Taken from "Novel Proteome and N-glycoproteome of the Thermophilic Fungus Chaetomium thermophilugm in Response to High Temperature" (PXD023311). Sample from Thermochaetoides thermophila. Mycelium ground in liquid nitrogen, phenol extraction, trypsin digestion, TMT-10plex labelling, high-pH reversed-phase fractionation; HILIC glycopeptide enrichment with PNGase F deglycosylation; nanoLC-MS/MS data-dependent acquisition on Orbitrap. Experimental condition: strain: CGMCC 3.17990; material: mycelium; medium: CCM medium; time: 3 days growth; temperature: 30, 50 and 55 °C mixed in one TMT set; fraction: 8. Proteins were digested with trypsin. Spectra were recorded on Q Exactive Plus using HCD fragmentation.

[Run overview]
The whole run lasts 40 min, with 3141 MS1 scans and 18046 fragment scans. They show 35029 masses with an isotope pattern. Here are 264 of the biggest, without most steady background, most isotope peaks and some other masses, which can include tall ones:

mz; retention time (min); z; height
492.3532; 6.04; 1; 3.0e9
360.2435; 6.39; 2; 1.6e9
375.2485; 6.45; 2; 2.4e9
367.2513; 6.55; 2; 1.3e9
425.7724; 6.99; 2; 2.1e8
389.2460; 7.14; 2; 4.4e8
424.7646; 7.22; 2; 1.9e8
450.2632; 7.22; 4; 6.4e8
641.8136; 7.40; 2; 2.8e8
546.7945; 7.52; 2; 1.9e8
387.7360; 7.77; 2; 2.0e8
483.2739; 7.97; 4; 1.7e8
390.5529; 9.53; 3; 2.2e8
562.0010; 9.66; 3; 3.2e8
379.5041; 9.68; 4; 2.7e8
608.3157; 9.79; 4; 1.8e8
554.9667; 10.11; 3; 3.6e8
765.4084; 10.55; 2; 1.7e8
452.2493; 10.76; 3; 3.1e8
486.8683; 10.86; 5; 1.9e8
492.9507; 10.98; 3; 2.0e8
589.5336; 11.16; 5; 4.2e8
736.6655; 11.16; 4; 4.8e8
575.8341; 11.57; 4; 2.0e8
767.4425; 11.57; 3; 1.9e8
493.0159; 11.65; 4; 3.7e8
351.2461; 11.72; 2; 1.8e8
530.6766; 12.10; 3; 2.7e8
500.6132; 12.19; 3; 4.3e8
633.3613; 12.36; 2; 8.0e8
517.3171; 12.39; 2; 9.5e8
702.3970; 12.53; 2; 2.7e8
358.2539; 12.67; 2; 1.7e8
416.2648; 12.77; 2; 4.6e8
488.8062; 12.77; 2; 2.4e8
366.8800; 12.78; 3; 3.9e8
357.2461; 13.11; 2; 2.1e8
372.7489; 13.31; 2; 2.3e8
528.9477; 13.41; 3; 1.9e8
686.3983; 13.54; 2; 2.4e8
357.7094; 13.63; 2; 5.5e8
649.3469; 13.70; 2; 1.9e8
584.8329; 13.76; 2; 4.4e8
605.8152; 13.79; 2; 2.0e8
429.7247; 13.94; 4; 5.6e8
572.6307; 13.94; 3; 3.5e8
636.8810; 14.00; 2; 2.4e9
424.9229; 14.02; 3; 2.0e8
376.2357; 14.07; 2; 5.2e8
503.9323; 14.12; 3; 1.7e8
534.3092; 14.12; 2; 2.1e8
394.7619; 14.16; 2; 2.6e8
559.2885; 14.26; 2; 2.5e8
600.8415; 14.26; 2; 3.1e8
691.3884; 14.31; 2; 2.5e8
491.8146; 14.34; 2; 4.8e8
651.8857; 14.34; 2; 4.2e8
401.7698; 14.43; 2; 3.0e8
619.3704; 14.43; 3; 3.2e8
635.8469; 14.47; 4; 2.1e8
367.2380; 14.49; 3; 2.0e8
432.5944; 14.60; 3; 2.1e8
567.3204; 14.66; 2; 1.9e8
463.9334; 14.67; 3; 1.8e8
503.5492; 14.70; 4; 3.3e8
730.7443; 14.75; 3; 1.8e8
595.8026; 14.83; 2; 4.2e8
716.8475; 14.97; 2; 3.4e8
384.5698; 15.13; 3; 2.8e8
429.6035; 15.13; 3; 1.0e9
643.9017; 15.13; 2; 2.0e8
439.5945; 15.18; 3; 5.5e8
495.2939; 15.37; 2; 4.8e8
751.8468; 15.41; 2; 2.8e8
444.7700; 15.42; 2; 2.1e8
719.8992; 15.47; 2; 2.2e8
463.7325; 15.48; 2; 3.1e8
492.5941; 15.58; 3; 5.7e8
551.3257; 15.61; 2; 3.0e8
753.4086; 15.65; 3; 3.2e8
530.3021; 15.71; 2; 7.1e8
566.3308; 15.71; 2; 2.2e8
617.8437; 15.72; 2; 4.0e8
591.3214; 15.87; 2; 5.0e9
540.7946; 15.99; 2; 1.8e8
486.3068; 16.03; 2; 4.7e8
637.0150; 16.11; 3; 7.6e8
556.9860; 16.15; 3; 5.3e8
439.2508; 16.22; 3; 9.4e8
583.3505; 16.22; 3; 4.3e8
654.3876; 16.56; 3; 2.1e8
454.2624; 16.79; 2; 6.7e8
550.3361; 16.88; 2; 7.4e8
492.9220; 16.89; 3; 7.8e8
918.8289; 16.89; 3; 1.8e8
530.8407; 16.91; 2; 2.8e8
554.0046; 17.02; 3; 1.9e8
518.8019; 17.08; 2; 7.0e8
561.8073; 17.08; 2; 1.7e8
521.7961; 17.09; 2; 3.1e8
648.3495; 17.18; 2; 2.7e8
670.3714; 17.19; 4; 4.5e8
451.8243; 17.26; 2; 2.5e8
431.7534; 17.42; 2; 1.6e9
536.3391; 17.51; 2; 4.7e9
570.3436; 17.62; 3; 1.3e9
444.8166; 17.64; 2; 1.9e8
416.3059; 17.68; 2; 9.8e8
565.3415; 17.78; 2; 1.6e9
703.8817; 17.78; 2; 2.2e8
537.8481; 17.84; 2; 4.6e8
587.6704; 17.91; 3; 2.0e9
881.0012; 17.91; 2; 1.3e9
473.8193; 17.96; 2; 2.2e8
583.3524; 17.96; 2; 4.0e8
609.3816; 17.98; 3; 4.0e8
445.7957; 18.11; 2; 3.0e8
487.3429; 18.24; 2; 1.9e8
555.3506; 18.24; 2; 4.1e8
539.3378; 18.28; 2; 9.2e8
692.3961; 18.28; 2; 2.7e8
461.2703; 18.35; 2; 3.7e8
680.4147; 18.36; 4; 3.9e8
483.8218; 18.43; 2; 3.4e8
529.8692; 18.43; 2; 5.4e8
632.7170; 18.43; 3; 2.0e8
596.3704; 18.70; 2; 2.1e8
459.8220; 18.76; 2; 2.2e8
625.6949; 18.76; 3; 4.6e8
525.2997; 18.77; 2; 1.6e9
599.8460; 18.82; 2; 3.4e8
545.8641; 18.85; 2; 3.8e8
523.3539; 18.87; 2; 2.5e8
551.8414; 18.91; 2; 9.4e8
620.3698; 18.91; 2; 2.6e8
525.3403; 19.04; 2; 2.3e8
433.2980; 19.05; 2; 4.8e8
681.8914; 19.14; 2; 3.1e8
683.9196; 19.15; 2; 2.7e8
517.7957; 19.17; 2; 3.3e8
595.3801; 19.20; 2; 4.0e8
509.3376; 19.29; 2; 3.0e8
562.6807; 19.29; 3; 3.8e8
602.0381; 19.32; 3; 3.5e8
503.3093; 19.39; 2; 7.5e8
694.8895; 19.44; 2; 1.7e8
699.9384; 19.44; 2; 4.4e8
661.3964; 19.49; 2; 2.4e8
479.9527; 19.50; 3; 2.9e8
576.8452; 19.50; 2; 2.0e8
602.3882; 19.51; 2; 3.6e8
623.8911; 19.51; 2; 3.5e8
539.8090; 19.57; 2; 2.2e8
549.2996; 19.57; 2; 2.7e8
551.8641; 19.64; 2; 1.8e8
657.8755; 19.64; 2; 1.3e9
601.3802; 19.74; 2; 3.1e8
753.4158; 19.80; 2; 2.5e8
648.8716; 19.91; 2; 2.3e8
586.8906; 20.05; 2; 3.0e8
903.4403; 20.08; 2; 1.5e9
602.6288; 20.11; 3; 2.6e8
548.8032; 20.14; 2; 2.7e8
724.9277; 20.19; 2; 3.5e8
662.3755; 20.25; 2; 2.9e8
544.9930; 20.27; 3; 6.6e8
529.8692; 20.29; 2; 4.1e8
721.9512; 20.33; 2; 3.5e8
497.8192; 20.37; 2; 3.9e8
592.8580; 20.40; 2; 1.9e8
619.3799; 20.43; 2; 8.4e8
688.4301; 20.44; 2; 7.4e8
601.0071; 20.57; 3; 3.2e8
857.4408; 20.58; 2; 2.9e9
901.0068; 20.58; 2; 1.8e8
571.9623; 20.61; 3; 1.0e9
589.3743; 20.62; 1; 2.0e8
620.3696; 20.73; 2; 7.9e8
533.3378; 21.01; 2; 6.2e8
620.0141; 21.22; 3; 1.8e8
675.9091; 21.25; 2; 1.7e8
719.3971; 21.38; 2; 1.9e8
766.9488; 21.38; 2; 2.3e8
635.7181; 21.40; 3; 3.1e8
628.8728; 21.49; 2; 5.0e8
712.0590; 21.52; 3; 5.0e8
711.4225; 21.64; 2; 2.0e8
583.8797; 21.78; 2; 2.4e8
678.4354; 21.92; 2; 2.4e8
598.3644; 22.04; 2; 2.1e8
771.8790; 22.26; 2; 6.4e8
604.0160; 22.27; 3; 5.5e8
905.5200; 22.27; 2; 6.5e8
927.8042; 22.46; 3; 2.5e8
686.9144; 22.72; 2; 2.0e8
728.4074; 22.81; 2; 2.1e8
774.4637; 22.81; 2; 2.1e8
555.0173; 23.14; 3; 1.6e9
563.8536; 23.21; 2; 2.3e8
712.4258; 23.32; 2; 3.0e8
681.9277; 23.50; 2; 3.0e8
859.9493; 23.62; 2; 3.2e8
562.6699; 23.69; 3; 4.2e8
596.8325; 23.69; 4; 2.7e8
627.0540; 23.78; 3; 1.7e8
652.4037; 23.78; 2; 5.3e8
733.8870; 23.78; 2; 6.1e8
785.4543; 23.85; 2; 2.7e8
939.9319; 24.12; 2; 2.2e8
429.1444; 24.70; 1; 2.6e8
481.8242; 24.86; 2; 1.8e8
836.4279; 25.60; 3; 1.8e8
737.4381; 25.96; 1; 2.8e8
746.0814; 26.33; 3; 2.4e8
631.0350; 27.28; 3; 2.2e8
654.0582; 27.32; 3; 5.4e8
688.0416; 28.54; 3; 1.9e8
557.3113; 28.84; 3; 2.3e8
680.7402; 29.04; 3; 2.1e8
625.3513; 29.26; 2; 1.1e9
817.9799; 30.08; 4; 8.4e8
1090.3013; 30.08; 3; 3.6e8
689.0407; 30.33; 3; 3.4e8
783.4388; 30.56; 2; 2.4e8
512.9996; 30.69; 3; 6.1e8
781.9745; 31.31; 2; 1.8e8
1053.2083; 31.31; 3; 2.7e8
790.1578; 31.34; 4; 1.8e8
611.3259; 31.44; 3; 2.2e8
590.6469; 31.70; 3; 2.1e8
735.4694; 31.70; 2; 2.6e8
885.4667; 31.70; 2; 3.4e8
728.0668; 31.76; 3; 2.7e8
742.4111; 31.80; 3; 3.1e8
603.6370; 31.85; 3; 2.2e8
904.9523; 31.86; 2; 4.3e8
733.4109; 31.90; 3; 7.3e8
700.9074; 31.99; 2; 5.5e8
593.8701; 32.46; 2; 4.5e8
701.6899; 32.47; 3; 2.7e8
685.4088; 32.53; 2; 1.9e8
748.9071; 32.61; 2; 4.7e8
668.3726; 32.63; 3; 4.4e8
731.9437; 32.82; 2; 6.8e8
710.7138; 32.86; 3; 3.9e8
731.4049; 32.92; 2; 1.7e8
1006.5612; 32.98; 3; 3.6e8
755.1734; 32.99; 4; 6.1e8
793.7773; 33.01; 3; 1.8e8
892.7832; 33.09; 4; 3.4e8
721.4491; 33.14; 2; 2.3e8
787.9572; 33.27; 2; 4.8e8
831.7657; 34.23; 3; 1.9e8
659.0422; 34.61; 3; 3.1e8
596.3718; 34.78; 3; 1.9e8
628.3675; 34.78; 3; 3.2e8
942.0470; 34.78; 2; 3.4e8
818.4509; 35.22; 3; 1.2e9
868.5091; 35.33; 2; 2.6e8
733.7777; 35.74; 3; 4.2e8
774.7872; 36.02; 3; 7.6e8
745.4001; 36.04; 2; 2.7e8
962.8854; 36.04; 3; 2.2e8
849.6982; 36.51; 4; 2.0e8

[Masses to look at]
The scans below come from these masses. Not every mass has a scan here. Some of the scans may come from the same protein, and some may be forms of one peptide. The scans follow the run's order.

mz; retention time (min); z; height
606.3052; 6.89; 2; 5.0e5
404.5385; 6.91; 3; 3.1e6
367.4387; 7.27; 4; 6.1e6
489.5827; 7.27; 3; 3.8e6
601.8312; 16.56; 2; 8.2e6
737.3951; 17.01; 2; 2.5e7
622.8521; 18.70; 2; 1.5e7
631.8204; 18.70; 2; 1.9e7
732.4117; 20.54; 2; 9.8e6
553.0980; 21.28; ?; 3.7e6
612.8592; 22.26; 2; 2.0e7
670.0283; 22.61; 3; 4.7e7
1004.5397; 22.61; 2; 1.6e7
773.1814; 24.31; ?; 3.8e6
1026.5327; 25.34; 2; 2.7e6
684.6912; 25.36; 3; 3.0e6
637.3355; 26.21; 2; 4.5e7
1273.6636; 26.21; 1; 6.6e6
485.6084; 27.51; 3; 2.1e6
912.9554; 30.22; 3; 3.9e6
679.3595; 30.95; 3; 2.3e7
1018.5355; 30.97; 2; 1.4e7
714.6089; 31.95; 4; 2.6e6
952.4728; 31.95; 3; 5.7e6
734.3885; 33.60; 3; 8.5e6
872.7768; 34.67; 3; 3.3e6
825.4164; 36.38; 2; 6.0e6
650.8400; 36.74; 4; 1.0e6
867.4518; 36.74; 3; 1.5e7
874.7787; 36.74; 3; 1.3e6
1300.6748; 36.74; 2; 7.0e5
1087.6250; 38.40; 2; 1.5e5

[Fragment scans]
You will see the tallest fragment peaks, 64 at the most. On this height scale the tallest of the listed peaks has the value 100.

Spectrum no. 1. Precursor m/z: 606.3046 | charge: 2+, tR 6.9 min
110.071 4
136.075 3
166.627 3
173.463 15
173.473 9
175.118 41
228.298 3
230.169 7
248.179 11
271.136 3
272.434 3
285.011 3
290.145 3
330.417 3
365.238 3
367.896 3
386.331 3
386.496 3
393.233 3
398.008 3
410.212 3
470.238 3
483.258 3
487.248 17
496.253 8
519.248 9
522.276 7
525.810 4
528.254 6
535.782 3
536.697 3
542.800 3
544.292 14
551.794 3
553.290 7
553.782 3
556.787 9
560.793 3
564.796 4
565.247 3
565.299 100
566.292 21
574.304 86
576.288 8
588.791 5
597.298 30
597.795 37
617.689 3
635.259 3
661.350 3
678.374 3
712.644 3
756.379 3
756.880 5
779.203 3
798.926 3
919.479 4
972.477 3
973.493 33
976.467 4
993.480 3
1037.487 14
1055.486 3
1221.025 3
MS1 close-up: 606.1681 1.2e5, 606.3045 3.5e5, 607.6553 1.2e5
Leading candidate: [TMT6plex]-YERPM[Oxidation]DR 95%
Protein: RRM domain-containing protein (CTHT_0062190, G0SE27, Chaetomium thermophilum)
Annotated peaks: 175.12 = y1 | 290.15 = y2 | 393.23 = b1 | 522.28 = b2 | 678.37 = b3 | 1037.49 = b6 | 519.25 = b6^2 | 470.24 = y4-64 | 661.35 = b3-17 | 973.49 = b6-64 | 365.24 = a1 | 574.30 = precursor-64^2 | 597.30 = precursor-18^2 | 597.80 = precursor-17^2 | 136.08 = imm. Y | 230.17 = cleaved tag

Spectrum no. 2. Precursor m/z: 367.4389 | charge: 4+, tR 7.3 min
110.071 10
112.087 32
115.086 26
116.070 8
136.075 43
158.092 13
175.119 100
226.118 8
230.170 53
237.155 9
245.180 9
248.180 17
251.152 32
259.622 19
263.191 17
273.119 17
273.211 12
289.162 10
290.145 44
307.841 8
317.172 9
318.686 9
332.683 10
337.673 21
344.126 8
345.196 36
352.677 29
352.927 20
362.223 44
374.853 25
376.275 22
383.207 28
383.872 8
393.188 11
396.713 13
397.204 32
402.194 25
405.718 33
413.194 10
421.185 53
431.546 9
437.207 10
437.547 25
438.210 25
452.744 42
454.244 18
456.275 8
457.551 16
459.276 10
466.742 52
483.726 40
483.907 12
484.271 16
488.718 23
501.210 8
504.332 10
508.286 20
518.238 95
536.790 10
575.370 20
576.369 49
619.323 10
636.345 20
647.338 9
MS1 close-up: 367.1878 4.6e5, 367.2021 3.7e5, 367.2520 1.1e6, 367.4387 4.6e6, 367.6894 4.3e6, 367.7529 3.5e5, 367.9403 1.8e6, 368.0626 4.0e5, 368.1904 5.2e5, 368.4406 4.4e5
Leading candidate: [TMT6plex]-DRYERPMDR 99%
Protein: RRM domain-containing protein (CTHT_0062190, G0SE27, Chaetomium thermophilum)
Annotated peaks: 175.12 = y1 | 290.15 = y2 | 421.19 = y3 | 518.24 = y4 | 259.62 = y4^2 | 337.67 = y5^2 | 402.19 = y6^2 | 483.73 = y7^2 | 374.85 = y8^3 | 345.20 = b1 | 251.15 = b2^2 | 332.68 = b3^2 | 397.20 = b4^2 | 317.17 = b5^3 | 431.55 = b8^3 | 158.09 = y1-17 | 273.12 = y2-17 | 501.21 = y4-17 | 393.19 = y6-18^2 | 484.27 = b2-17 | 647.34 = b3-17 | 466.74 = b5-17^2 | 344.13 = internal PMD | 112.09 = imm. R-17 | 136.08 = imm. Y | 230.17 = cleaved tag

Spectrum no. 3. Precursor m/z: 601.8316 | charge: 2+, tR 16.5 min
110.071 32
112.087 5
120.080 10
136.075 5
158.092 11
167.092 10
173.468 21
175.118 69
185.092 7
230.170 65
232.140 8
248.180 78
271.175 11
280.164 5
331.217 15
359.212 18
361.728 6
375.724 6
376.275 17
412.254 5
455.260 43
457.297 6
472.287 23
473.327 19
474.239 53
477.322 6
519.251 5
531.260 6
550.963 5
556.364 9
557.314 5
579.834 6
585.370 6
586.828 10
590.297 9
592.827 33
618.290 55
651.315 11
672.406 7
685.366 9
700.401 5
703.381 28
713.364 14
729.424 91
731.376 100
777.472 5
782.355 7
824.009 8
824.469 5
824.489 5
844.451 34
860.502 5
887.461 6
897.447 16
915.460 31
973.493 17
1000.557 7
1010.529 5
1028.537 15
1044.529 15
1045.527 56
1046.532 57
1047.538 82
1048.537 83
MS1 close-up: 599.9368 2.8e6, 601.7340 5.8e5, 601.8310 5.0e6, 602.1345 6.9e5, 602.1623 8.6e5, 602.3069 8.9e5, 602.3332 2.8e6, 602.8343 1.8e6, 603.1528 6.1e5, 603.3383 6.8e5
Leading candidate: [TMT6plex]-EDGSIPSLR 99%
Protein: N-acetyltransferase domain-containing protein (CTHT_0074220, G0SI23, Chaetomium thermophilum)
Annotated peaks: 175.12 = y1 | 472.29 = y4 | 585.37 = y5 | 672.41 = y6 | 729.42 = y7 | 844.45 = y8 | 359.21 = b1 | 474.24 = b2 | 531.26 = b3 | 618.29 = b4 | 731.38 = b5 | 915.46 = b7 | 1028.54 = b8 | 158.09 = y1-17 | 271.18 = y2-17 | 455.26 = y4-17 | 713.36 = b5-18 | 897.45 = b7-18 | 1010.53 = b8-18 | 331.22 = a1 | 590.30 = a4 | 703.38 = a5 | 887.46 = a7 | 592.83 = precursor-18^2 | 185.09 = internal PS | 112.09 = imm. R-17 | 230.17 = cleaved tag

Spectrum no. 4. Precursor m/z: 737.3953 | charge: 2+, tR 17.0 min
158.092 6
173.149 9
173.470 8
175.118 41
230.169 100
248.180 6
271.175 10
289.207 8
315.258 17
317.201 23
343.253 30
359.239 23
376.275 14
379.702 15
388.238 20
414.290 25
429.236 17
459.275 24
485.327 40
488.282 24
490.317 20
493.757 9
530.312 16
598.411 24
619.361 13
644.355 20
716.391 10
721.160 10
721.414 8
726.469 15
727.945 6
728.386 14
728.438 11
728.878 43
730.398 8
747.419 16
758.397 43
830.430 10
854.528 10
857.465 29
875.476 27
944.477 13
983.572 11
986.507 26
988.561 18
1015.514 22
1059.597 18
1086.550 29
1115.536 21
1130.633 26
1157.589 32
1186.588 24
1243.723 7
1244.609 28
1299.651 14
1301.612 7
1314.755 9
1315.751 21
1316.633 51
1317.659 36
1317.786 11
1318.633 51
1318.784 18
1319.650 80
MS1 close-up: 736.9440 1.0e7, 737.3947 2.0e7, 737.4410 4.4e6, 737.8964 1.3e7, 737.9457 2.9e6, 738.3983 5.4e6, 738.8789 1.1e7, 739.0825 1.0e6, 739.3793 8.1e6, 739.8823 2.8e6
Leading candidate: [TMT6plex]-SAAANNVEEALR 99%
Protein: Pyrimidine-specific carbamoyl phosphate synthase-aspartate carbamoyl transferase (CTHT_0032600, G0S583, Chaetomium thermophilum)
Annotated peaks: 175.12 = y1 | 359.24 = y3 | 488.28 = y4 | 716.39 = y6 | 830.43 = y7 | 944.48 = y8 | 1015.51 = y9 | 1086.55 = y10 | 1157.59 = y11 | 317.20 = b1 | 388.24 = b2 | 459.28 = b3 | 530.31 = b4 | 644.36 = b5 | 758.40 = b6 | 857.47 = b7 | 986.51 = b8 | 1186.59 = b10 | 158.09 = y1-17 | 271.18 = y2-17 | 289.21 = a1 | 730.40 = a6 | 728.39 = precursor-18^2 | 728.88 = precursor-17^2 | 230.17 = cleaved tag

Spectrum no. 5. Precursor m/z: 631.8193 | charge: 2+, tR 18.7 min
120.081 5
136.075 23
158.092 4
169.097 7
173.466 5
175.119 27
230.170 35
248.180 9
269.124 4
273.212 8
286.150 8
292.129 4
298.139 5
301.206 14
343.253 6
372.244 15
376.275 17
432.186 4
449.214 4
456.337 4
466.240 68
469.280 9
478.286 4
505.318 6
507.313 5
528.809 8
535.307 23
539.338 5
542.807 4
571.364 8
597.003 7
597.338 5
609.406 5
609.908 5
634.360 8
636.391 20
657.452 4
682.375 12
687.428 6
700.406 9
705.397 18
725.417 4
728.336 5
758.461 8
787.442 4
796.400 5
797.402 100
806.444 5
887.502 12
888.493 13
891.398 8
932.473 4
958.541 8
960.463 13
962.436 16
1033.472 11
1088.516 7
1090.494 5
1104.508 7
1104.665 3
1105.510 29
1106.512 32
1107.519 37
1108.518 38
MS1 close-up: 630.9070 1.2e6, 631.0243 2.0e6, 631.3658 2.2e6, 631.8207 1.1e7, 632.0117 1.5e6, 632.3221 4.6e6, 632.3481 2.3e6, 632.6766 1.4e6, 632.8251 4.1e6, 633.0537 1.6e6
Leading candidate: [TMT6plex]-AAYFDYQR 99%
Protein: Mitochondrial import receptor subunit TOM20 (CTHT_0034620, G0S6E4, Chaetomium thermophilum)
Annotated peaks: 175.12 = y1 | 466.24 = y3 | 728.34 = y5 | 891.40 = y6 | 962.44 = y7 | 301.21 = b1 | 372.24 = b2 | 535.31 = b3 | 682.38 = b4 | 797.40 = b5 | 960.46 = b6 | 1088.52 = b7 | 158.09 = y1-17 | 286.15 = y2-17 | 449.21 = y3-17 | 273.21 = a1 | 507.31 = a3 | 932.47 = a6 | 292.13 = internal YQ | 120.08 = imm. F | 136.08 = imm. Y | 230.17 = cleaved tag

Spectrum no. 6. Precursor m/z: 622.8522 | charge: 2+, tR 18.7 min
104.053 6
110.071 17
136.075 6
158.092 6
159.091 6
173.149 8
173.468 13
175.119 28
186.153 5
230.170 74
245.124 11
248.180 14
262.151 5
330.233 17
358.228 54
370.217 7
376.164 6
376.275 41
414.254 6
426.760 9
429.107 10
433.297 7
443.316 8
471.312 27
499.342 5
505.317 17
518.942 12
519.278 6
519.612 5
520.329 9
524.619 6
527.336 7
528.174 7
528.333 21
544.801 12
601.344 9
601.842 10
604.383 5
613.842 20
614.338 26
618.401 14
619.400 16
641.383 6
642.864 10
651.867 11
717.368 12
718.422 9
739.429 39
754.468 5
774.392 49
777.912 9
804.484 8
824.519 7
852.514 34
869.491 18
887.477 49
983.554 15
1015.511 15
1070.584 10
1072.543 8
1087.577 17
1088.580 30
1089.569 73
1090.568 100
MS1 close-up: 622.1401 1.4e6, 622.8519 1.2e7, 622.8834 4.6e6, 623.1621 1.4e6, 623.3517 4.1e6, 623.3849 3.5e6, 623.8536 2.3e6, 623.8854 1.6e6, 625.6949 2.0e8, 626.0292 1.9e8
Leading candidate: [TMT6plex]-QIGPNLMSR 99%
Protein: Uncharacterized protein (CTHT_0026990, G0S6V3, Chaetomium thermophilum)
Annotated peaks: 175.12 = y1 | 262.15 = y2 | 717.37 = y6 | 774.39 = y7 | 887.48 = y8 | 358.23 = b1 | 471.31 = b2 | 528.33 = b3 | 739.43 = b5 | 852.51 = b6 | 983.55 = b7 | 1070.58 = b8 | 158.09 = y1-17 | 245.12 = y2-17 | 376.16 = y3-17 | 330.23 = a1 | 443.32 = a2 | 824.52 = a6 | 613.84 = precursor-18^2 | 614.34 = precursor-17^2 | 104.05 = imm. M | 230.17 = cleaved tag

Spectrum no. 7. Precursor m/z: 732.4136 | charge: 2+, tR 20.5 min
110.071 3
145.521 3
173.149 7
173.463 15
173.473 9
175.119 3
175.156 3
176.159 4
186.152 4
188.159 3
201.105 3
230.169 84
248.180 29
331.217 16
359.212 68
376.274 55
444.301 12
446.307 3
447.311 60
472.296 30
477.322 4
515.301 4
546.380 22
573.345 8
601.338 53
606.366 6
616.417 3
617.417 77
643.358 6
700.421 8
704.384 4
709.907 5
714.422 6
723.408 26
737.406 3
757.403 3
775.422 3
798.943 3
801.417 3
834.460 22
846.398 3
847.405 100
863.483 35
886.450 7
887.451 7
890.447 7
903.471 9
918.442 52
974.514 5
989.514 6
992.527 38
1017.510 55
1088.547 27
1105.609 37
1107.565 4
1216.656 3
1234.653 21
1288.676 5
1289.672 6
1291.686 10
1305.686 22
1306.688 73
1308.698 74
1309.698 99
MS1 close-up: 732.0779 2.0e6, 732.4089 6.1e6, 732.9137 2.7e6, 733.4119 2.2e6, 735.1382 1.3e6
Leading candidate: [TMT6plex]-EIEMDAVAK[TMT6plex] 99%
Protein: Pyrimidine-specific carbamoyl phosphate synthase-aspartate carbamoyl transferase (CTHT_0032600, G0S583, Chaetomium thermophilum)
Annotated peaks: 376.27 = y1 | 447.31 = y2 | 546.38 = y3 | 617.42 = y4 | 863.48 = y6 | 992.53 = y7 | 1105.61 = y8 | 359.21 = b1 | 472.30 = b2 | 601.34 = b3 | 847.41 = b5 | 918.44 = b6 | 1017.51 = b7 | 1088.55 = b8 | 974.51 = y7-18 | 331.22 = a1 | 444.30 = a2 | 573.35 = a3 | 890.45 = a6 | 989.51 = a7 | 723.41 = precursor-18^2 | 230.17 = cleaved tag

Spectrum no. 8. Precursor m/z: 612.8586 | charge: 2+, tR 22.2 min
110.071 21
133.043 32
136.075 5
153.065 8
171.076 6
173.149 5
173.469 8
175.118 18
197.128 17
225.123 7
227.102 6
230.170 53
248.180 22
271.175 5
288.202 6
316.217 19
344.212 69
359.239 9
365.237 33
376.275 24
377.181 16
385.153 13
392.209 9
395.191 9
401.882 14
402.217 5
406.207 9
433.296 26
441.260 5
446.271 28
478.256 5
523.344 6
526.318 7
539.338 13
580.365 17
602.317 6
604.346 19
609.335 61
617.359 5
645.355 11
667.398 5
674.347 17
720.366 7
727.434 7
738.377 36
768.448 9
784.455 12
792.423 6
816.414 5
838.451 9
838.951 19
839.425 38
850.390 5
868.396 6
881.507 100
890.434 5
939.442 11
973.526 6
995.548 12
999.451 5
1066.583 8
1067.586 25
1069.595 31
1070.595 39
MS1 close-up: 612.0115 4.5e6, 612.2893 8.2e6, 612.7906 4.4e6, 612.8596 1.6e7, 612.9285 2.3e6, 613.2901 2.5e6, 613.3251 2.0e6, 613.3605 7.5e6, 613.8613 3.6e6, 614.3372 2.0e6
Leading candidate: [TMT6plex]-NPGFFGK[TMT6plex] 99%
Protein: Dolichyl-phosphate-mannose--protein mannosyltransferase (CTHT_0011540, G0S0X1, Chaetomium thermophilum)
Annotated peaks: 376.28 = y1 | 433.30 = y2 | 580.37 = y3 | 727.43 = y4 | 784.46 = y5 | 881.51 = y6 | 344.21 = b1 | 645.36 = b4 | 792.42 = b5 | 316.22 = a1 | 617.36 = a4 | 604.35 = precursor-17^2 | 230.17 = cleaved tag

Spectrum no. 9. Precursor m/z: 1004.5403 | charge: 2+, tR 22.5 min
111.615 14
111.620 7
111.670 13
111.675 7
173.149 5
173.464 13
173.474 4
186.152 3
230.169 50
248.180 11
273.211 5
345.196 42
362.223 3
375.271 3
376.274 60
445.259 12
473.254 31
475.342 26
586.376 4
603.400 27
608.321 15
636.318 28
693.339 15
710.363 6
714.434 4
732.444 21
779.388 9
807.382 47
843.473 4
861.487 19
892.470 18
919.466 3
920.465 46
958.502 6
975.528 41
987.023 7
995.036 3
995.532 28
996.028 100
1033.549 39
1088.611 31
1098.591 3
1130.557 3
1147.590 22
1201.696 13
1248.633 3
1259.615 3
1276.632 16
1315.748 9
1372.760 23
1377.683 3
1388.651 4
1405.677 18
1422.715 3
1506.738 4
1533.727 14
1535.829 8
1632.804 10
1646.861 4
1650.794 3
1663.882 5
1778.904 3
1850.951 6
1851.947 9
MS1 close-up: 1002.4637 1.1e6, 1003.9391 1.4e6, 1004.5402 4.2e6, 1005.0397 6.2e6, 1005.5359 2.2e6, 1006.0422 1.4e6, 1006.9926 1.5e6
Leading candidate: [TMT6plex]-DQYGNLLNEEQVK[TMT6plex] 99%
Protein: Dolichyl-phosphate-mannose--protein mannosyltransferase (CTHT_0011540, G0S0X1, Chaetomium thermophilum)
Annotated peaks: 376.27 = y1 | 475.34 = y2 | 603.40 = y3 | 732.44 = y4 | 861.49 = y5 | 975.53 = y6 | 1088.61 = y7 | 1201.70 = y8 | 1315.75 = y9 | 1372.76 = y10 | 1535.83 = y11 | 1663.88 = y12 | 345.20 = b1 | 473.25 = b2 | 636.32 = b3 | 693.34 = b4 | 807.38 = b5 | 920.47 = b6 | 1033.55 = b7 | 1147.59 = b8 | 1276.63 = b9 | 1405.68 = b10 | 1533.73 = b11 | 1632.80 = b12 | 586.38 = y3-17 | 714.43 = y4-18 | 843.47 = y5-18 | 958.50 = y6-17 | 1646.86 = y12-17 | 1130.56 = b8-17 | 1259.62 = b9-17 | 1388.65 = b10-17 | 445.26 = a2 | 608.32 = a3 | 779.39 = a5 | 892.47 = a6 | 1248.63 = a9 | 1377.68 = a10 | 995.53 = precursor-18^2 | 996.03 = precursor-17^2 | 230.17 = cleaved tag

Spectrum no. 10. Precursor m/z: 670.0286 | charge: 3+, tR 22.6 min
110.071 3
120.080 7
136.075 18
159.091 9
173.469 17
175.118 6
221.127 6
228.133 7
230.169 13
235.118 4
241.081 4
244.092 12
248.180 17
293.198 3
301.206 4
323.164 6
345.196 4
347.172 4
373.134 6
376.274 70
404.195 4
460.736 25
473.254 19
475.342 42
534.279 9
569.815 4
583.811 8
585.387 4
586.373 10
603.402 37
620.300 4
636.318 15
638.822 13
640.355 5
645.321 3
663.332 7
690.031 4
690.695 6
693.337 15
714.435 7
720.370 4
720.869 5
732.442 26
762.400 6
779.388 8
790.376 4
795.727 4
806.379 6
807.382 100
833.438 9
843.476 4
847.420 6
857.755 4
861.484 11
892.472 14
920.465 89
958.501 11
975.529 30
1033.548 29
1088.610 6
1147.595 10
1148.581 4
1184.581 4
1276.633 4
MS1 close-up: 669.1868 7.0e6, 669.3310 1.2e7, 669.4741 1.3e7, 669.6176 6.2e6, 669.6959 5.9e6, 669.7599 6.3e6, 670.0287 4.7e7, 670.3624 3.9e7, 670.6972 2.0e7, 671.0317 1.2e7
Same neutral mass as scan 9, in a different charge state and at about the same time. Shared peaks include that scan's b9, y1, y2, y3, y4, y5, y6 and y7.
Leading candidate: [TMT6plex]-DQYGNLLNEEQVK[TMT6plex] 99%
Protein: Dolichyl-phosphate-mannose--protein mannosyltransferase (CTHT_0011540, G0S0X1, Chaetomium thermophilum)
Annotated peaks: 376.27 = y1 | 475.34 = y2 | 603.40 = y3 | 732.44 = y4 | 861.48 = y5 | 975.53 = y6 | 1088.61 = y7 | 345.20 = b1 | 473.25 = b2 | 636.32 = b3 | 693.34 = b4 | 807.38 = b5 | 920.47 = b6 | 1033.55 = b7 | 1147.60 = b8 | 1276.63 = b9 | 585.39 = y3-18 | 586.37 = y3-17 | 714.44 = y4-18 | 843.48 = y5-18 | 958.50 = y6-17 | 779.39 = a5 | 892.47 = a6 | 228.13 = internal NL | 244.09 = internal NE | 373.13 = internal NEE | 136.08 = imm. Y | 230.17 = cleaved tag

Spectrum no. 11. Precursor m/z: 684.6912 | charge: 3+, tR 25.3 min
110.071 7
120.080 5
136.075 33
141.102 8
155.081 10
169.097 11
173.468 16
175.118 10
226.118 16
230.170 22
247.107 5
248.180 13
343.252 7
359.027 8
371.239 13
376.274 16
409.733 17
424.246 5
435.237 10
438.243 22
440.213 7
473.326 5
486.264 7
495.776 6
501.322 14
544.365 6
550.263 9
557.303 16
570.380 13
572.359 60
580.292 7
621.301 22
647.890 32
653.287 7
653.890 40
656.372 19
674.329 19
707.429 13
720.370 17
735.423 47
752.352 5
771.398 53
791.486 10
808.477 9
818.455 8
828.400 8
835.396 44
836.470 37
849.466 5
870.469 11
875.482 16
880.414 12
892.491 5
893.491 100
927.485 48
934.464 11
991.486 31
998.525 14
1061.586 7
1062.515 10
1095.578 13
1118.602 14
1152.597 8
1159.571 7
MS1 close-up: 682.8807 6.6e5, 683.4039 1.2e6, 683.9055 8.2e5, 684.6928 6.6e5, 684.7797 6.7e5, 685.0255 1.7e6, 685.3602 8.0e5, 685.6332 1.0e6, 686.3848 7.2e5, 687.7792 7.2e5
Leading candidate: [TMT6plex]-IGTAYTGPAGVDVADLM[Oxidation]R 99%
Protein: Mitochondrial import receptor subunit TOM20 (CTHT_0034620, G0S6E4, Chaetomium thermophilum)
Annotated peaks: 175.12 = y1 | 435.24 = y3 | 550.26 = y4 | 621.30 = y5 | 720.37 = y6 | 835.40 = y7 | 934.46 = y8 | 991.49 = y9 | 1062.52 = y10 | 1159.57 = y11 | 580.29 = y11^2 | 343.25 = b1 | 501.32 = b3 | 572.36 = b4 | 735.42 = b5 | 836.47 = b6 | 893.49 = b7 | 1061.59 = b9 | 1118.60 = b10 | 371.24 = y3-64 | 486.26 = y4-64 | 557.30 = y5-64 | 656.37 = y6-64 | 771.40 = y7-64 | 870.47 = y8-64 | 927.49 = y9-64 | 998.53 = y10-64 | 1095.58 = y11-64 | 1152.60 = y12-64 | 818.46 = b6-18 | 875.48 = b7-18 | 473.33 = a3 | 544.37 = a4 | 707.43 = a5 | 808.48 = a6 | 141.10 = internal PA-28 | 155.08 = internal GP | 169.10 = internal PA | 226.12 = internal GPA | 440.21 = internal PAGVD | 136.08 = imm. Y | 230.17 = cleaved tag

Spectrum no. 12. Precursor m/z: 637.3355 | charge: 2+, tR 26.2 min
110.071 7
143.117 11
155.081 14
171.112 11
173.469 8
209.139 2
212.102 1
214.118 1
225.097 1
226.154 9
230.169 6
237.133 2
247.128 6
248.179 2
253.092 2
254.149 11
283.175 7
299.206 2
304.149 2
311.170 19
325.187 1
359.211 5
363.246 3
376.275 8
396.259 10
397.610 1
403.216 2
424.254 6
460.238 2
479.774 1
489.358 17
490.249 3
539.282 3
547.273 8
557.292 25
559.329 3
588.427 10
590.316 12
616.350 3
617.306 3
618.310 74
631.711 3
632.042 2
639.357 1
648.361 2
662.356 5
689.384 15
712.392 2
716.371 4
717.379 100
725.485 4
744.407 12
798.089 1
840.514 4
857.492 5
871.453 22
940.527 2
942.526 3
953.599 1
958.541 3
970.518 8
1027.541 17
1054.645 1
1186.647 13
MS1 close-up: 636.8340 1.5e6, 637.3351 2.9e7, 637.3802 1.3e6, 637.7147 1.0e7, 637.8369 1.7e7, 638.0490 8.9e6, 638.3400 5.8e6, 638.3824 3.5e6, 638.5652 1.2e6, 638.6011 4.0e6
Leading candidate: [TMT6plex]-EMGAVPGVGLD 99%
Protein: Mitochondrial import receptor subunit TOM20 (CTHT_0034620, G0S6E4, Chaetomium thermophilum)
Annotated peaks: 247.13 = y2 | 304.15 = y3 | 403.22 = y4 | 460.24 = y5 | 557.29 = y6 | 359.21 = b1 | 490.25 = b2 | 547.27 = b3 | 618.31 = b4 | 717.38 = b5 | 871.45 = b7 | 970.52 = b8 | 1027.54 = b9 | 539.28 = y6-18 | 590.32 = a4 | 689.38 = a5 | 942.53 = a8 | 143.12 = internal AV-28 | 155.08 = internal PG | 171.11 = internal AV | 214.12 = internal GVG | 254.15 = internal VPG | 311.17 = internal PGVG | 325.19 = internal GAVP | 424.25 = internal PGVGL | 230.17 = cleaved tag
Probable second peptide in the scan: [TMT6plex]-SEIGQLTLDHVLK[TMT6plex] [z=3] - 376.28 = y1 | 489.36 = y2 | 559.33 = b3 | 588.43 = y3 | 616.35 = b4 | 725.49 = y4 | 744.41 = b5 | 840.51 = y5 | 857.49 = b6 | 953.60 = y6 | 958.54 = b7 | 1054.65 = y7 | 1186.65 = b9

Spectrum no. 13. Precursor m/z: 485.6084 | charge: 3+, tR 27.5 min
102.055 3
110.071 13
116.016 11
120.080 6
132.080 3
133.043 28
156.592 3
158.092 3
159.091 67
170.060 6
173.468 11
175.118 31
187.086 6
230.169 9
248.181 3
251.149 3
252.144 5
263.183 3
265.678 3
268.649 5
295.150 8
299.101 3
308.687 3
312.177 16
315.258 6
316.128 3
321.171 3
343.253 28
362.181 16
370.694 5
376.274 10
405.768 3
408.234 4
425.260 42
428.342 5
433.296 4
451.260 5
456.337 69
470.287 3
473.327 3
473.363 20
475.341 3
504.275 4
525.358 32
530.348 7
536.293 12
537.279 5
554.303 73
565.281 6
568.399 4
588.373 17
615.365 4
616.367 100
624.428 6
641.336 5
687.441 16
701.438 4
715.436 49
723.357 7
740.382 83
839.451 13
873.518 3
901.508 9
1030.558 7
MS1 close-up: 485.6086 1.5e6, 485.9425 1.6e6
Leading candidate: [TMT6plex]-LLC[Carbamidomethyl]VWEIHR 99%
Protein: Uncharacterized protein (CTHT_0048400, G0SB01, Chaetomium thermophilum)
Annotated peaks: 175.12 = y1 | 312.18 = y2 | 156.59 = y2^2 | 425.26 = y3 | 554.30 = y4 | 740.38 = y5 | 370.69 = y5^2 | 839.45 = y6 | 343.25 = b1 | 456.34 = b2 | 616.37 = b3 | 715.44 = b4 | 901.51 = b5 | 1030.56 = b6 | 158.09 = y1-17 | 295.15 = y2-17 | 408.23 = y3-17 | 536.29 = y4-18 | 537.28 = y4-17 | 268.65 = y4-18^2 | 723.36 = y5-17 | 362.18 = y5-17^2 | 315.26 = a1 | 428.34 = a2 | 588.37 = a3 | 687.44 = a4 | 873.52 = a5 | 251.15 = internal IH | 316.13 = internal WE | 102.06 = imm. E | 110.07 = imm. H | 133.04 = imm. C(cam) | 159.09 = imm. W | 230.17 = cleaved tag

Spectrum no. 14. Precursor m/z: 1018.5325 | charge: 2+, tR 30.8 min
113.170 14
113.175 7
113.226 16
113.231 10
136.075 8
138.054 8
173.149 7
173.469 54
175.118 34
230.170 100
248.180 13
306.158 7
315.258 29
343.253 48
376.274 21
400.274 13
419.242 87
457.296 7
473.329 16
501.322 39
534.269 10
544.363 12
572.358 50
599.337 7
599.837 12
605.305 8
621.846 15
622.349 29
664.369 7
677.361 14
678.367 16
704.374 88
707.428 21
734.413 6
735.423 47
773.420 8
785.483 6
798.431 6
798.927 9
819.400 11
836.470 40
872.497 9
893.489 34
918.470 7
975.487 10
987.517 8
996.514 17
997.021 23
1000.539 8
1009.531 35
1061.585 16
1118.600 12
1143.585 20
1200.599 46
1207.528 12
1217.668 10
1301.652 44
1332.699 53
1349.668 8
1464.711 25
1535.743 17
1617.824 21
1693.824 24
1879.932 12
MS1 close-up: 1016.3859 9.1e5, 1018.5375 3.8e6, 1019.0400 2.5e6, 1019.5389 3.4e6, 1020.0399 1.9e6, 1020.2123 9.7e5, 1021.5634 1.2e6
Against scan 11, this peptide measures about 16.00 Da lighter. Shared peaks include scan 11's b3, b4, b5, b6, b7, b9, b10 and y1. Moved by the same mass: scan 11's y3 to 419.24, y4 to 534.27, y5 to 605.31, y6 to 704.37, y7 to 819.40.
Leading candidate: [TMT6plex]-IGTAYTGPAGVDVADLMR 99%
Protein: Mitochondrial import receptor subunit TOM20 (CTHT_0034620, G0S6E4, Chaetomium thermophilum)
Annotated peaks: 175.12 = y1 | 306.16 = y2 | 419.24 = y3 | 534.27 = y4 | 605.31 = y5 | 704.37 = y6 | 819.40 = y7 | 918.47 = y8 | 975.49 = y9 | 1143.59 = y11 | 1200.60 = y12 | 1301.65 = y13 | 1464.71 = y14 | 1535.74 = y15 | 1693.82 = y17 | 343.25 = b1 | 400.27 = b2 | 501.32 = b3 | 572.36 = b4 | 735.42 = b5 | 836.47 = b6 | 893.49 = b7 | 1061.59 = b9 | 1118.60 = b10 | 1217.67 = b11 | 1332.70 = b12 | 1617.82 = b15 | 315.26 = a1 | 473.33 = a3 | 544.36 = a4 | 707.43 = a5 | 1009.53 = precursor-18^2 | 136.08 = imm. Y | 230.17 = cleaved tag

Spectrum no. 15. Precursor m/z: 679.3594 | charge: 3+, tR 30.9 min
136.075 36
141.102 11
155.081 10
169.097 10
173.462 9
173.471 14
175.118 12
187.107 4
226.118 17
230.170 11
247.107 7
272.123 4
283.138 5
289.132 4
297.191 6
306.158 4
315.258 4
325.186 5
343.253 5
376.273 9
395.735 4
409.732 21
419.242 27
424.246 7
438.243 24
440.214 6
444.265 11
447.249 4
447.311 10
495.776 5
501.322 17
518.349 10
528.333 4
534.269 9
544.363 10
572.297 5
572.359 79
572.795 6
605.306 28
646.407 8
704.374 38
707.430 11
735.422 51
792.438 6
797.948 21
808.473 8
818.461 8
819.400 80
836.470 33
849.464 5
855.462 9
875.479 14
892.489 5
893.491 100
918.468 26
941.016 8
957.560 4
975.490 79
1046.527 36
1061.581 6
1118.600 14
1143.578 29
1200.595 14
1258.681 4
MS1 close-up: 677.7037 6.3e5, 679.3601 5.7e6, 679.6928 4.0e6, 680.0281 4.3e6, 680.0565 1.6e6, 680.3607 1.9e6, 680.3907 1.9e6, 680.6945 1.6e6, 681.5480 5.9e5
The same neutral mass as scan 14, in a different charge state and at about the same time. The peaks in common include that scan's y4, y5, y6, y7, y8, y9, y11 and y12.
Leading candidate: [TMT6plex]-IGTAYTGPAGVDVADLMR 99%
Protein: Mitochondrial import receptor subunit TOM20 (CTHT_0034620, G0S6E4, Chaetomium thermophilum)
Annotated peaks: 175.12 = y1 | 306.16 = y2 | 419.24 = y3 | 534.27 = y4 | 605.31 = y5 | 704.37 = y6 | 819.40 = y7 | 918.47 = y8 | 975.49 = y9 | 1046.53 = y10 | 1143.58 = y11 | 572.30 = y11^2 | 1200.60 = y12 | 343.25 = b1 | 501.32 = b3 | 572.36 = b4 | 735.42 = b5 | 836.47 = b6 | 893.49 = b7 | 1061.58 = b9 | 1118.60 = b10 | 289.13 = y2-17 | 818.46 = b6-18 | 875.48 = b7-18 | 315.26 = a1 | 544.36 = a4 | 707.43 = a5 | 808.47 = a6 | 141.10 = internal PA-28 | 155.08 = internal GP | 169.10 = internal PA | 226.12 = internal GPA | 272.12 = internal GVD | 283.14 = internal GPAG | 325.19 = internal PAGV | 440.21 = internal PAGVD | 136.08 = imm. Y | 230.17 = cleaved tag | 572.80 = y11^2 isotope

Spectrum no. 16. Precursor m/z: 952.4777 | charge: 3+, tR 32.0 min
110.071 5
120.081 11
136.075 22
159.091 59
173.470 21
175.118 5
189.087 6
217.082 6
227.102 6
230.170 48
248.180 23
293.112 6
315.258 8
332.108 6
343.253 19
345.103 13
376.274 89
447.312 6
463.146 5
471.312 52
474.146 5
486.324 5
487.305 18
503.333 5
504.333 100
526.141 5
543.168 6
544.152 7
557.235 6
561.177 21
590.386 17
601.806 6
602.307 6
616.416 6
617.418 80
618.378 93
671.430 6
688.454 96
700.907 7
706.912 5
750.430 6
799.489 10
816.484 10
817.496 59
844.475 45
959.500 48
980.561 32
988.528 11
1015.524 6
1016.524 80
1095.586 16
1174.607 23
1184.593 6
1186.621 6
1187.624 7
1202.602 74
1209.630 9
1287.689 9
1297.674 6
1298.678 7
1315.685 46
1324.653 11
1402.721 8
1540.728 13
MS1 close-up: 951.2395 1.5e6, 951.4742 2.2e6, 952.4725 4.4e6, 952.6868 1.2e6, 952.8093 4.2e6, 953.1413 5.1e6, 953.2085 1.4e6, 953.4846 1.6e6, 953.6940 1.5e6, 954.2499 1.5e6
Leading candidate: [TMT6plex]-IQFPEN[Deamidated]GWISEDNDYEALQK[TMT6plex] 99%
Protein: Uncharacterized protein (CTHT_0026990, G0S6V3, Chaetomium thermophilum)
Annotated peaks: 376.27 = y1 | 504.33 = y2 | 617.42 = y3 | 688.45 = y4 | 817.50 = y5 | 980.56 = y6 | 1095.59 = y7 | 1209.63 = y8 | 1324.65 = y9 | 1540.73 = y11 | 343.25 = b1 | 471.31 = b2 | 618.38 = b3 | 844.48 = b5 | 959.50 = b6 | 1016.52 = b7 | 1202.60 = b8 | 1315.69 = b9 | 1402.72 = b10 | 486.32 = y2-18 | 487.31 = y2-17 | 671.43 = y4-17 | 799.49 = y5-18 | 1184.59 = b8-18 | 1297.67 = b9-18 | 315.26 = a1 | 590.39 = a3 | 816.48 = a5 | 988.53 = a7 | 1174.61 = a8 | 1287.69 = a9 | 189.09 = internal SE-28 | 217.08 = internal SE | 227.10 = internal PE | 293.11 = internal YE | 332.11 = internal SED | 345.10 = internal DND | 474.15 = internal EDND | 120.08 = imm. F | 136.08 = imm. Y | 159.09 = imm. W | 230.17 = cleaved tag | 1298.68 = b9-18 isotope

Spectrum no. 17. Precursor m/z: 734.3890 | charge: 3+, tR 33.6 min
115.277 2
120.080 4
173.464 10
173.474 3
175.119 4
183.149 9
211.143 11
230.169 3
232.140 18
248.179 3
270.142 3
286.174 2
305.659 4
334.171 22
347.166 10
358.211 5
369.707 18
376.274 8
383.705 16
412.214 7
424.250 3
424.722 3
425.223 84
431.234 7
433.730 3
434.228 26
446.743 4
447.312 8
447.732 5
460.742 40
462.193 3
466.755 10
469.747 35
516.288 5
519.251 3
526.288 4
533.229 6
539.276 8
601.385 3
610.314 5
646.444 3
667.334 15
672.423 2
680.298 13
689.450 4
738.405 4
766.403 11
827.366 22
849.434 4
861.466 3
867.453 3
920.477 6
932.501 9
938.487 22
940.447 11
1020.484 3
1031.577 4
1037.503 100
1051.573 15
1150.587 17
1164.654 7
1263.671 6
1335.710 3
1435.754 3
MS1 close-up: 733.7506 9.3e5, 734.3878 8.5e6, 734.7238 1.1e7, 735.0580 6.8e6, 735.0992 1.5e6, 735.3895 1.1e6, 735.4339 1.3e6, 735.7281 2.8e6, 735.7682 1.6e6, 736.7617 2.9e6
Leading candidate: [TMT6plex]-GHDAGVTAILPLFFADDGR 99%
Protein: Uncharacterized protein (CTHT_0048400, G0SB01, Chaetomium thermophilum)
Annotated peaks: 175.12 = y1 | 232.14 = y2 | 347.17 = y3 | 462.19 = y4 | 533.23 = y5 | 680.30 = y6 | 827.37 = y7 | 940.45 = y8 | 1037.50 = y9 | 519.25 = y9^2 | 1150.59 = y10 | 1263.67 = y11 | 1435.75 = y13 | 424.25 = b2 | 539.28 = b3 | 270.14 = b3^2 | 610.31 = b4 | 305.66 = b4^2 | 667.33 = b5 | 334.17 = b5^2 | 766.40 = b6 | 383.71 = b6^2 | 867.45 = b7 | 434.23 = b7^2 | 938.49 = b8 | 469.75 = b8^2 | 1051.57 = b9 | 526.29 = b9^2 | 1164.65 = b10 | 1020.48 = y9-17 | 849.43 = b7-18 | 425.22 = b7-18^2 | 920.48 = b8-18 | 460.74 = b8-18^2 | 738.41 = a6 | 183.15 = internal LP-28 | 211.14 = internal LP | 286.17 = internal TAI | 358.21 = internal PLF | 120.08 = imm. F | 230.17 = cleaved tag

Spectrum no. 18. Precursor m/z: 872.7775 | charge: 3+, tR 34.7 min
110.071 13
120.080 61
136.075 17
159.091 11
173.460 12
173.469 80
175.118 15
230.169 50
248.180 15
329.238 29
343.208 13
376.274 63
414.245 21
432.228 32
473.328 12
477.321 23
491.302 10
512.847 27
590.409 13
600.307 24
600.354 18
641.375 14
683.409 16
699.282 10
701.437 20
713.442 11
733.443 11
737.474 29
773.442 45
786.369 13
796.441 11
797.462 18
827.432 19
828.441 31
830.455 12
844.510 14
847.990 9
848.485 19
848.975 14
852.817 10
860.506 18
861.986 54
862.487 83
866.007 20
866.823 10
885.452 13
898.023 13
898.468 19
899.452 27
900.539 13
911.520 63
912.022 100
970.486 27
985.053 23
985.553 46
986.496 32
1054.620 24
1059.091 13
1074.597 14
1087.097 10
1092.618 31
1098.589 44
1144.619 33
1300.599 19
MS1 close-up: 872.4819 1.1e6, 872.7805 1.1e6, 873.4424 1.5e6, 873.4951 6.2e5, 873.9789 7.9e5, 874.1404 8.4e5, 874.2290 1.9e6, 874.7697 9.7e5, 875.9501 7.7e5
Leading candidate: [TMT6plex]-MYDFLAGSEGIESSYFLTK[TMT6plex] 98%
Protein: glycerol-3-phosphate dehydrogenase (CTHT_0001210, G0RZ04, Chaetomium thermophilum)
Annotated peaks: 376.27 = y1 | 477.32 = y2 | 590.41 = y3 | 737.47 = y4 | 900.54 = y5 | 1074.60 = y7 | 786.37 = b4 | 899.45 = b5 | 970.49 = b6 | 1300.60 = b10 | 120.08 = imm. F | 136.08 = imm. Y | 230.17 = cleaved tag

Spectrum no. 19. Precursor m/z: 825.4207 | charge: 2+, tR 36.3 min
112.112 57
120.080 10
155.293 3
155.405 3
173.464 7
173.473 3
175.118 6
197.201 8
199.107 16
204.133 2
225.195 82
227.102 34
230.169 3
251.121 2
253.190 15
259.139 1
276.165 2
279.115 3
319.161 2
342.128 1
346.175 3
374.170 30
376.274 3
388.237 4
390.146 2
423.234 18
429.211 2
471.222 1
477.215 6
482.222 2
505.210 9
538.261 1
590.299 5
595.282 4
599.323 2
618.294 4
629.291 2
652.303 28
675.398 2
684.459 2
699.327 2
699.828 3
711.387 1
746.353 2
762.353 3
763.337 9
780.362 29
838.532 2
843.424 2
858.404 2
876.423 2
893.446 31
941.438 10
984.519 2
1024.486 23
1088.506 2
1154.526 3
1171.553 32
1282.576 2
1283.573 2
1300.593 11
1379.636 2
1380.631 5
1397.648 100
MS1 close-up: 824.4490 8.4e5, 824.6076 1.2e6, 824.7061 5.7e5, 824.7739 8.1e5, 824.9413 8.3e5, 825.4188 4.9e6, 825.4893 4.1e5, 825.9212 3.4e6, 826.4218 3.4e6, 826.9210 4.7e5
Leading candidate: no confident match

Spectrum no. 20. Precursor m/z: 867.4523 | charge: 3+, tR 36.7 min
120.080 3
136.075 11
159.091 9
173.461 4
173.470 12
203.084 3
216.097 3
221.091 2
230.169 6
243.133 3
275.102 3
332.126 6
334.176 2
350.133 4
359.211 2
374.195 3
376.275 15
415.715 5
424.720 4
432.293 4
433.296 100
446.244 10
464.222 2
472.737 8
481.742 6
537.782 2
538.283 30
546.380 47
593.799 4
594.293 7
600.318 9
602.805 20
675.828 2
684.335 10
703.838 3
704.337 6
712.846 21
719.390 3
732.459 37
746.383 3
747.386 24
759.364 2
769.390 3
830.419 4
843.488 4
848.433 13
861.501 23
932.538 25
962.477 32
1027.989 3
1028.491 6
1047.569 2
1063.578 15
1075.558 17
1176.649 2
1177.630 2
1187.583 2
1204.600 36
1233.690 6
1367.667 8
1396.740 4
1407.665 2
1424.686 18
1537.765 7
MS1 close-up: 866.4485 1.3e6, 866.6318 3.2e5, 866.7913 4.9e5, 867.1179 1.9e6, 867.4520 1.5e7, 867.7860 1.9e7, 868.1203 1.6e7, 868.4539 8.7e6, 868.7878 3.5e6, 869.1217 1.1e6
Leading candidate: [TMT6plex]-ESPGFTNLEYGLMAEWLGK[TMT6plex] 99%
Protein: Dehydrogenase-like protein (CTHT_0028640, G0S7S4, Chaetomium thermophilum)
Annotated peaks: 376.28 = y1 | 433.30 = y2 | 546.38 = y3 | 732.46 = y4 | 861.50 = y5 | 932.54 = y6 | 1063.58 = y7 | 1233.69 = y9 | 1396.74 = y10 | 359.21 = b1 | 446.24 = b2 | 600.32 = b4 | 747.39 = b5 | 848.43 = b6 | 962.48 = b7 | 1075.56 = b8 | 1204.60 = b9 | 1367.67 = b10 | 1424.69 = b11 | 1537.77 = b12 | 843.49 = y5-18 | 830.42 = b6-18 | 1187.58 = b9-17 | 1407.67 = b11-17 | 719.39 = a5 | 1047.57 = a8 | 203.08 = internal MA | 216.10 = internal TN | 221.09 = internal YG | 243.13 = internal LE | 332.13 = internal MAE | 334.18 = internal YGL | 350.13 = internal EYG | 120.08 = imm. F | 136.08 = imm. Y | 159.09 = imm. W | 230.17 = cleaved tag

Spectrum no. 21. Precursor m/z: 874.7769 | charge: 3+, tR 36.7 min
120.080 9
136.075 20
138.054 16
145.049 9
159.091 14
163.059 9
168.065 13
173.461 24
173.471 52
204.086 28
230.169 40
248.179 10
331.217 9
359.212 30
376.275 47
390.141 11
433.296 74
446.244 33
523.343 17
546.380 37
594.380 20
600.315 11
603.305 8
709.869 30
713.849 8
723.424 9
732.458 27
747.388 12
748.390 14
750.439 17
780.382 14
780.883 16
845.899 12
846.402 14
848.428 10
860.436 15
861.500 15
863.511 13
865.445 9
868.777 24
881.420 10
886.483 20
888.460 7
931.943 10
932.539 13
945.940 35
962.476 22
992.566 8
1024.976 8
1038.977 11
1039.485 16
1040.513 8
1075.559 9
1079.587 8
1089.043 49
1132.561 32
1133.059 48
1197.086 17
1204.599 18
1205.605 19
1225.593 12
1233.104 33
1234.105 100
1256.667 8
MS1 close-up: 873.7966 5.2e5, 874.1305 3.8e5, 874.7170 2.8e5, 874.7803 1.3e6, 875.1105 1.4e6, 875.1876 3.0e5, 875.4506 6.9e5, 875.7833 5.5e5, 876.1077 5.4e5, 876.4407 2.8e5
Leading candidate: no reliable match

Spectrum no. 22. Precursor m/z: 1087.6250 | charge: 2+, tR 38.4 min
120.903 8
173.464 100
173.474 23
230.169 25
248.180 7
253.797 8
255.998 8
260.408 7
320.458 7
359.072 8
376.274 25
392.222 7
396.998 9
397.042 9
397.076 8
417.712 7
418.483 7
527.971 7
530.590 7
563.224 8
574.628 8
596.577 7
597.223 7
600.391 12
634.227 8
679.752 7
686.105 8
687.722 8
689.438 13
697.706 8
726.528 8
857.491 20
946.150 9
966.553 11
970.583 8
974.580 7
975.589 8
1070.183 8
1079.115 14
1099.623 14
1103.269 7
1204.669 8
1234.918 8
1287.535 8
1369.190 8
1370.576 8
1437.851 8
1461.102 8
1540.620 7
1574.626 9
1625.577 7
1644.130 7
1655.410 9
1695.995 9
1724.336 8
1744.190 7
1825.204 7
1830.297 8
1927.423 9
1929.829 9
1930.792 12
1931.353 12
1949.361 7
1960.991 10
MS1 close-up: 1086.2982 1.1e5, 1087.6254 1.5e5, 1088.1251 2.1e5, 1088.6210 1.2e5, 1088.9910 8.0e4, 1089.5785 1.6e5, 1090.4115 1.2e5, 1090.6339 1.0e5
Leading candidate: [Acetyl]-SLK[TMT6plex]QEIETWVEALK[TMT6plex] 90%
Protein: PB1 domain-containing protein (CTHT_0071400, G0SFM7, Chaetomium thermophilum)
Annotated peaks: 376.27 = y1 | 689.44 = y4 | 974.58 = y6 | 1204.67 = y8 | 966.55 = y12^2 | 600.39 = b3 | 857.49 = b5 | 970.58 = b6 | 1099.62 = b7 | 1079.12 = precursor-17^2 | 230.17 = cleaved tag | 975.59 = y6 isotope

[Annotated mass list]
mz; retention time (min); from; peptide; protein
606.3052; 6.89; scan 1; [TMT6plex]-YERPM[Oxidation]DR; RRM domain-containing protein (G0SE27)
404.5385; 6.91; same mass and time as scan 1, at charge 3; [TMT6plex]-YERPM[Oxidation]DR; RRM domain-containing protein (G0SE27)
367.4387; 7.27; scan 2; [TMT6plex]-DRYERPMDR; RRM domain-containing protein (G0SE27)
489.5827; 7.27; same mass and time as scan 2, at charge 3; [TMT6plex]-DRYERPMDR; RRM domain-containing protein (G0SE27)
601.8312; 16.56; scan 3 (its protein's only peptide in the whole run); [TMT6plex]-EDGSIPSLR; N-acetyltransferase domain-containing protein (G0SI23) (rests on one peptide)
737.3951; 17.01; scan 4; [TMT6plex]-SAAANNVEEALR; Pyrimidine-specific carbamoyl phosphate synthase-aspartate carbamoyl transferase (G0S583)
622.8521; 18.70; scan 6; [TMT6plex]-QIGPNLMSR; Uncharacterized protein (G0S6V3)
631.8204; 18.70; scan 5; [TMT6plex]-AAYFDYQR; Mitochondrial import receptor subunit TOM20 (G0S6E4)
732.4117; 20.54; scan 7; [TMT6plex]-EIEMDAVAK[TMT6plex]; Pyrimidine-specific carbamoyl phosphate synthase-aspartate carbamoyl transferase (G0S583)
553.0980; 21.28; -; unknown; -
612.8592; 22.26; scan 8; [TMT6plex]-NPGFFGK[TMT6plex]; Dolichyl-phosphate-mannose--protein mannosyltransferase (G0S0X1)
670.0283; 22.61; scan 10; [TMT6plex]-DQYGNLLNEEQVK[TMT6plex]; Dolichyl-phosphate-mannose--protein mannosyltransferase (G0S0X1)
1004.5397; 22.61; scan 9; [TMT6plex]-DQYGNLLNEEQVK[TMT6plex]; Dolichyl-phosphate-mannose--protein mannosyltransferase (G0S0X1)
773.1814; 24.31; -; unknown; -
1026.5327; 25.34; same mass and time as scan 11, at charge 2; [TMT6plex]-IGTAYTGPAGVDVADLM[Oxidation]R; Mitochondrial import receptor subunit TOM20 (G0S6E4)
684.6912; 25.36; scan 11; [TMT6plex]-IGTAYTGPAGVDVADLM[Oxidation]R; Mitochondrial import receptor subunit TOM20 (G0S6E4)
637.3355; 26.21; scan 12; [TMT6plex]-EMGAVPGVGLD; Mitochondrial import receptor subunit TOM20 (G0S6E4)
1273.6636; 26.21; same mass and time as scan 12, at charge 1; [TMT6plex]-EMGAVPGVGLD; Mitochondrial import receptor subunit TOM20 (G0S6E4)
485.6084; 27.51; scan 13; [TMT6plex]-LLC[Carbamidomethyl]VWEIHR; Uncharacterized protein (G0SB01)
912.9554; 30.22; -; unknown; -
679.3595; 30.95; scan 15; [TMT6plex]-IGTAYTGPAGVDVADLMR; Mitochondrial import receptor subunit TOM20 (G0S6E4)
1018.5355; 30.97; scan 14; [TMT6plex]-IGTAYTGPAGVDVADLMR; Mitochondrial import receptor subunit TOM20 (G0S6E4)
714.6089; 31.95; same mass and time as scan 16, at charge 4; [TMT6plex]-IQFPEN[Deamidated]GWISEDNDYEALQK[TMT6plex]; Uncharacterized protein (G0S6V3)
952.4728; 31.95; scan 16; [TMT6plex]-IQFPEN[Deamidated]GWISEDNDYEALQK[TMT6plex]; Uncharacterized protein (G0S6V3)
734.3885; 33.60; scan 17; [TMT6plex]-GHDAGVTAILPLFFADDGR; Uncharacterized protein (G0SB01)
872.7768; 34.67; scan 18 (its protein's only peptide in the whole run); [TMT6plex]-MYDFLAGSEGIESSYFLTK[TMT6plex]; glycerol-3-phosphate dehydrogenase (G0RZ04) (rests on one peptide)
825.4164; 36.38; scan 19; unknown; -
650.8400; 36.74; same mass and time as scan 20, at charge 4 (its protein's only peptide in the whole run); [TMT6plex]-ESPGFTNLEYGLMAEWLGK[TMT6plex]; Dehydrogenase-like protein (G0S7S4) (rests on one peptide)
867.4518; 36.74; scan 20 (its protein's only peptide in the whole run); [TMT6plex]-ESPGFTNLEYGLMAEWLGK[TMT6plex]; Dehydrogenase-like protein (G0S7S4) (rests on one peptide)
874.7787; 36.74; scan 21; unknown; -
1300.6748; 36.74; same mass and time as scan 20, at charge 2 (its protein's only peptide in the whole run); [TMT6plex]-ESPGFTNLEYGLMAEWLGK[TMT6plex]; Dehydrogenase-like protein (G0S7S4) (rests on one peptide)
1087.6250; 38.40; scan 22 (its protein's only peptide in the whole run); [Acetyl]-SLK[TMT6plex]QEIETWVEALK[TMT6plex]; PB1 domain-containing protein (G0SFM7) (rests on one peptide)

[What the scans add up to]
- Scans 1 and 2: 2 peptides of RRM domain-containing protein (CTHT_0062190, G0SE27, Chaetomium thermophilum). These scans cover residues 276-284 of its 344 residues.
- Scans 4 and 7: 2 peptides of Pyrimidine-specific carbamoyl phosphate synthase-aspartate carbamoyl transferase (CTHT_0032600, G0S583, Chaetomium thermophilum). These scans cover residues 592-603 and 1198-1206 of its 2253 residues.
- Scans 5, 11, 12, 14 and 15: 3 peptides of Mitochondrial import receptor subunit TOM20 (CTHT_0034620, G0S6E4, Chaetomium thermophilum). These scans cover residues 26-33 and 157-185 of its 185 residues.
- Scans 6 and 16: 2 peptides of Uncharacterized protein (CTHT_0026990, G0S6V3, Chaetomium thermophilum). These scans cover residues 182-190 and 344-363 of its 422 residues.
- Scans 8, 9 and 10: 2 peptides of Dolichyl-phosphate-mannose--protein mannosyltransferase (CTHT_0011540, G0S0X1, Chaetomium thermophilum). These scans cover residues 555-561 and 842-854 of its 959 residues.
- Scans 13 and 17: 2 peptides of Uncharacterized protein (CTHT_0048400, G0SB01, Chaetomium thermophilum). These scans cover residues 278-296 and 416-424 of its 427 residues.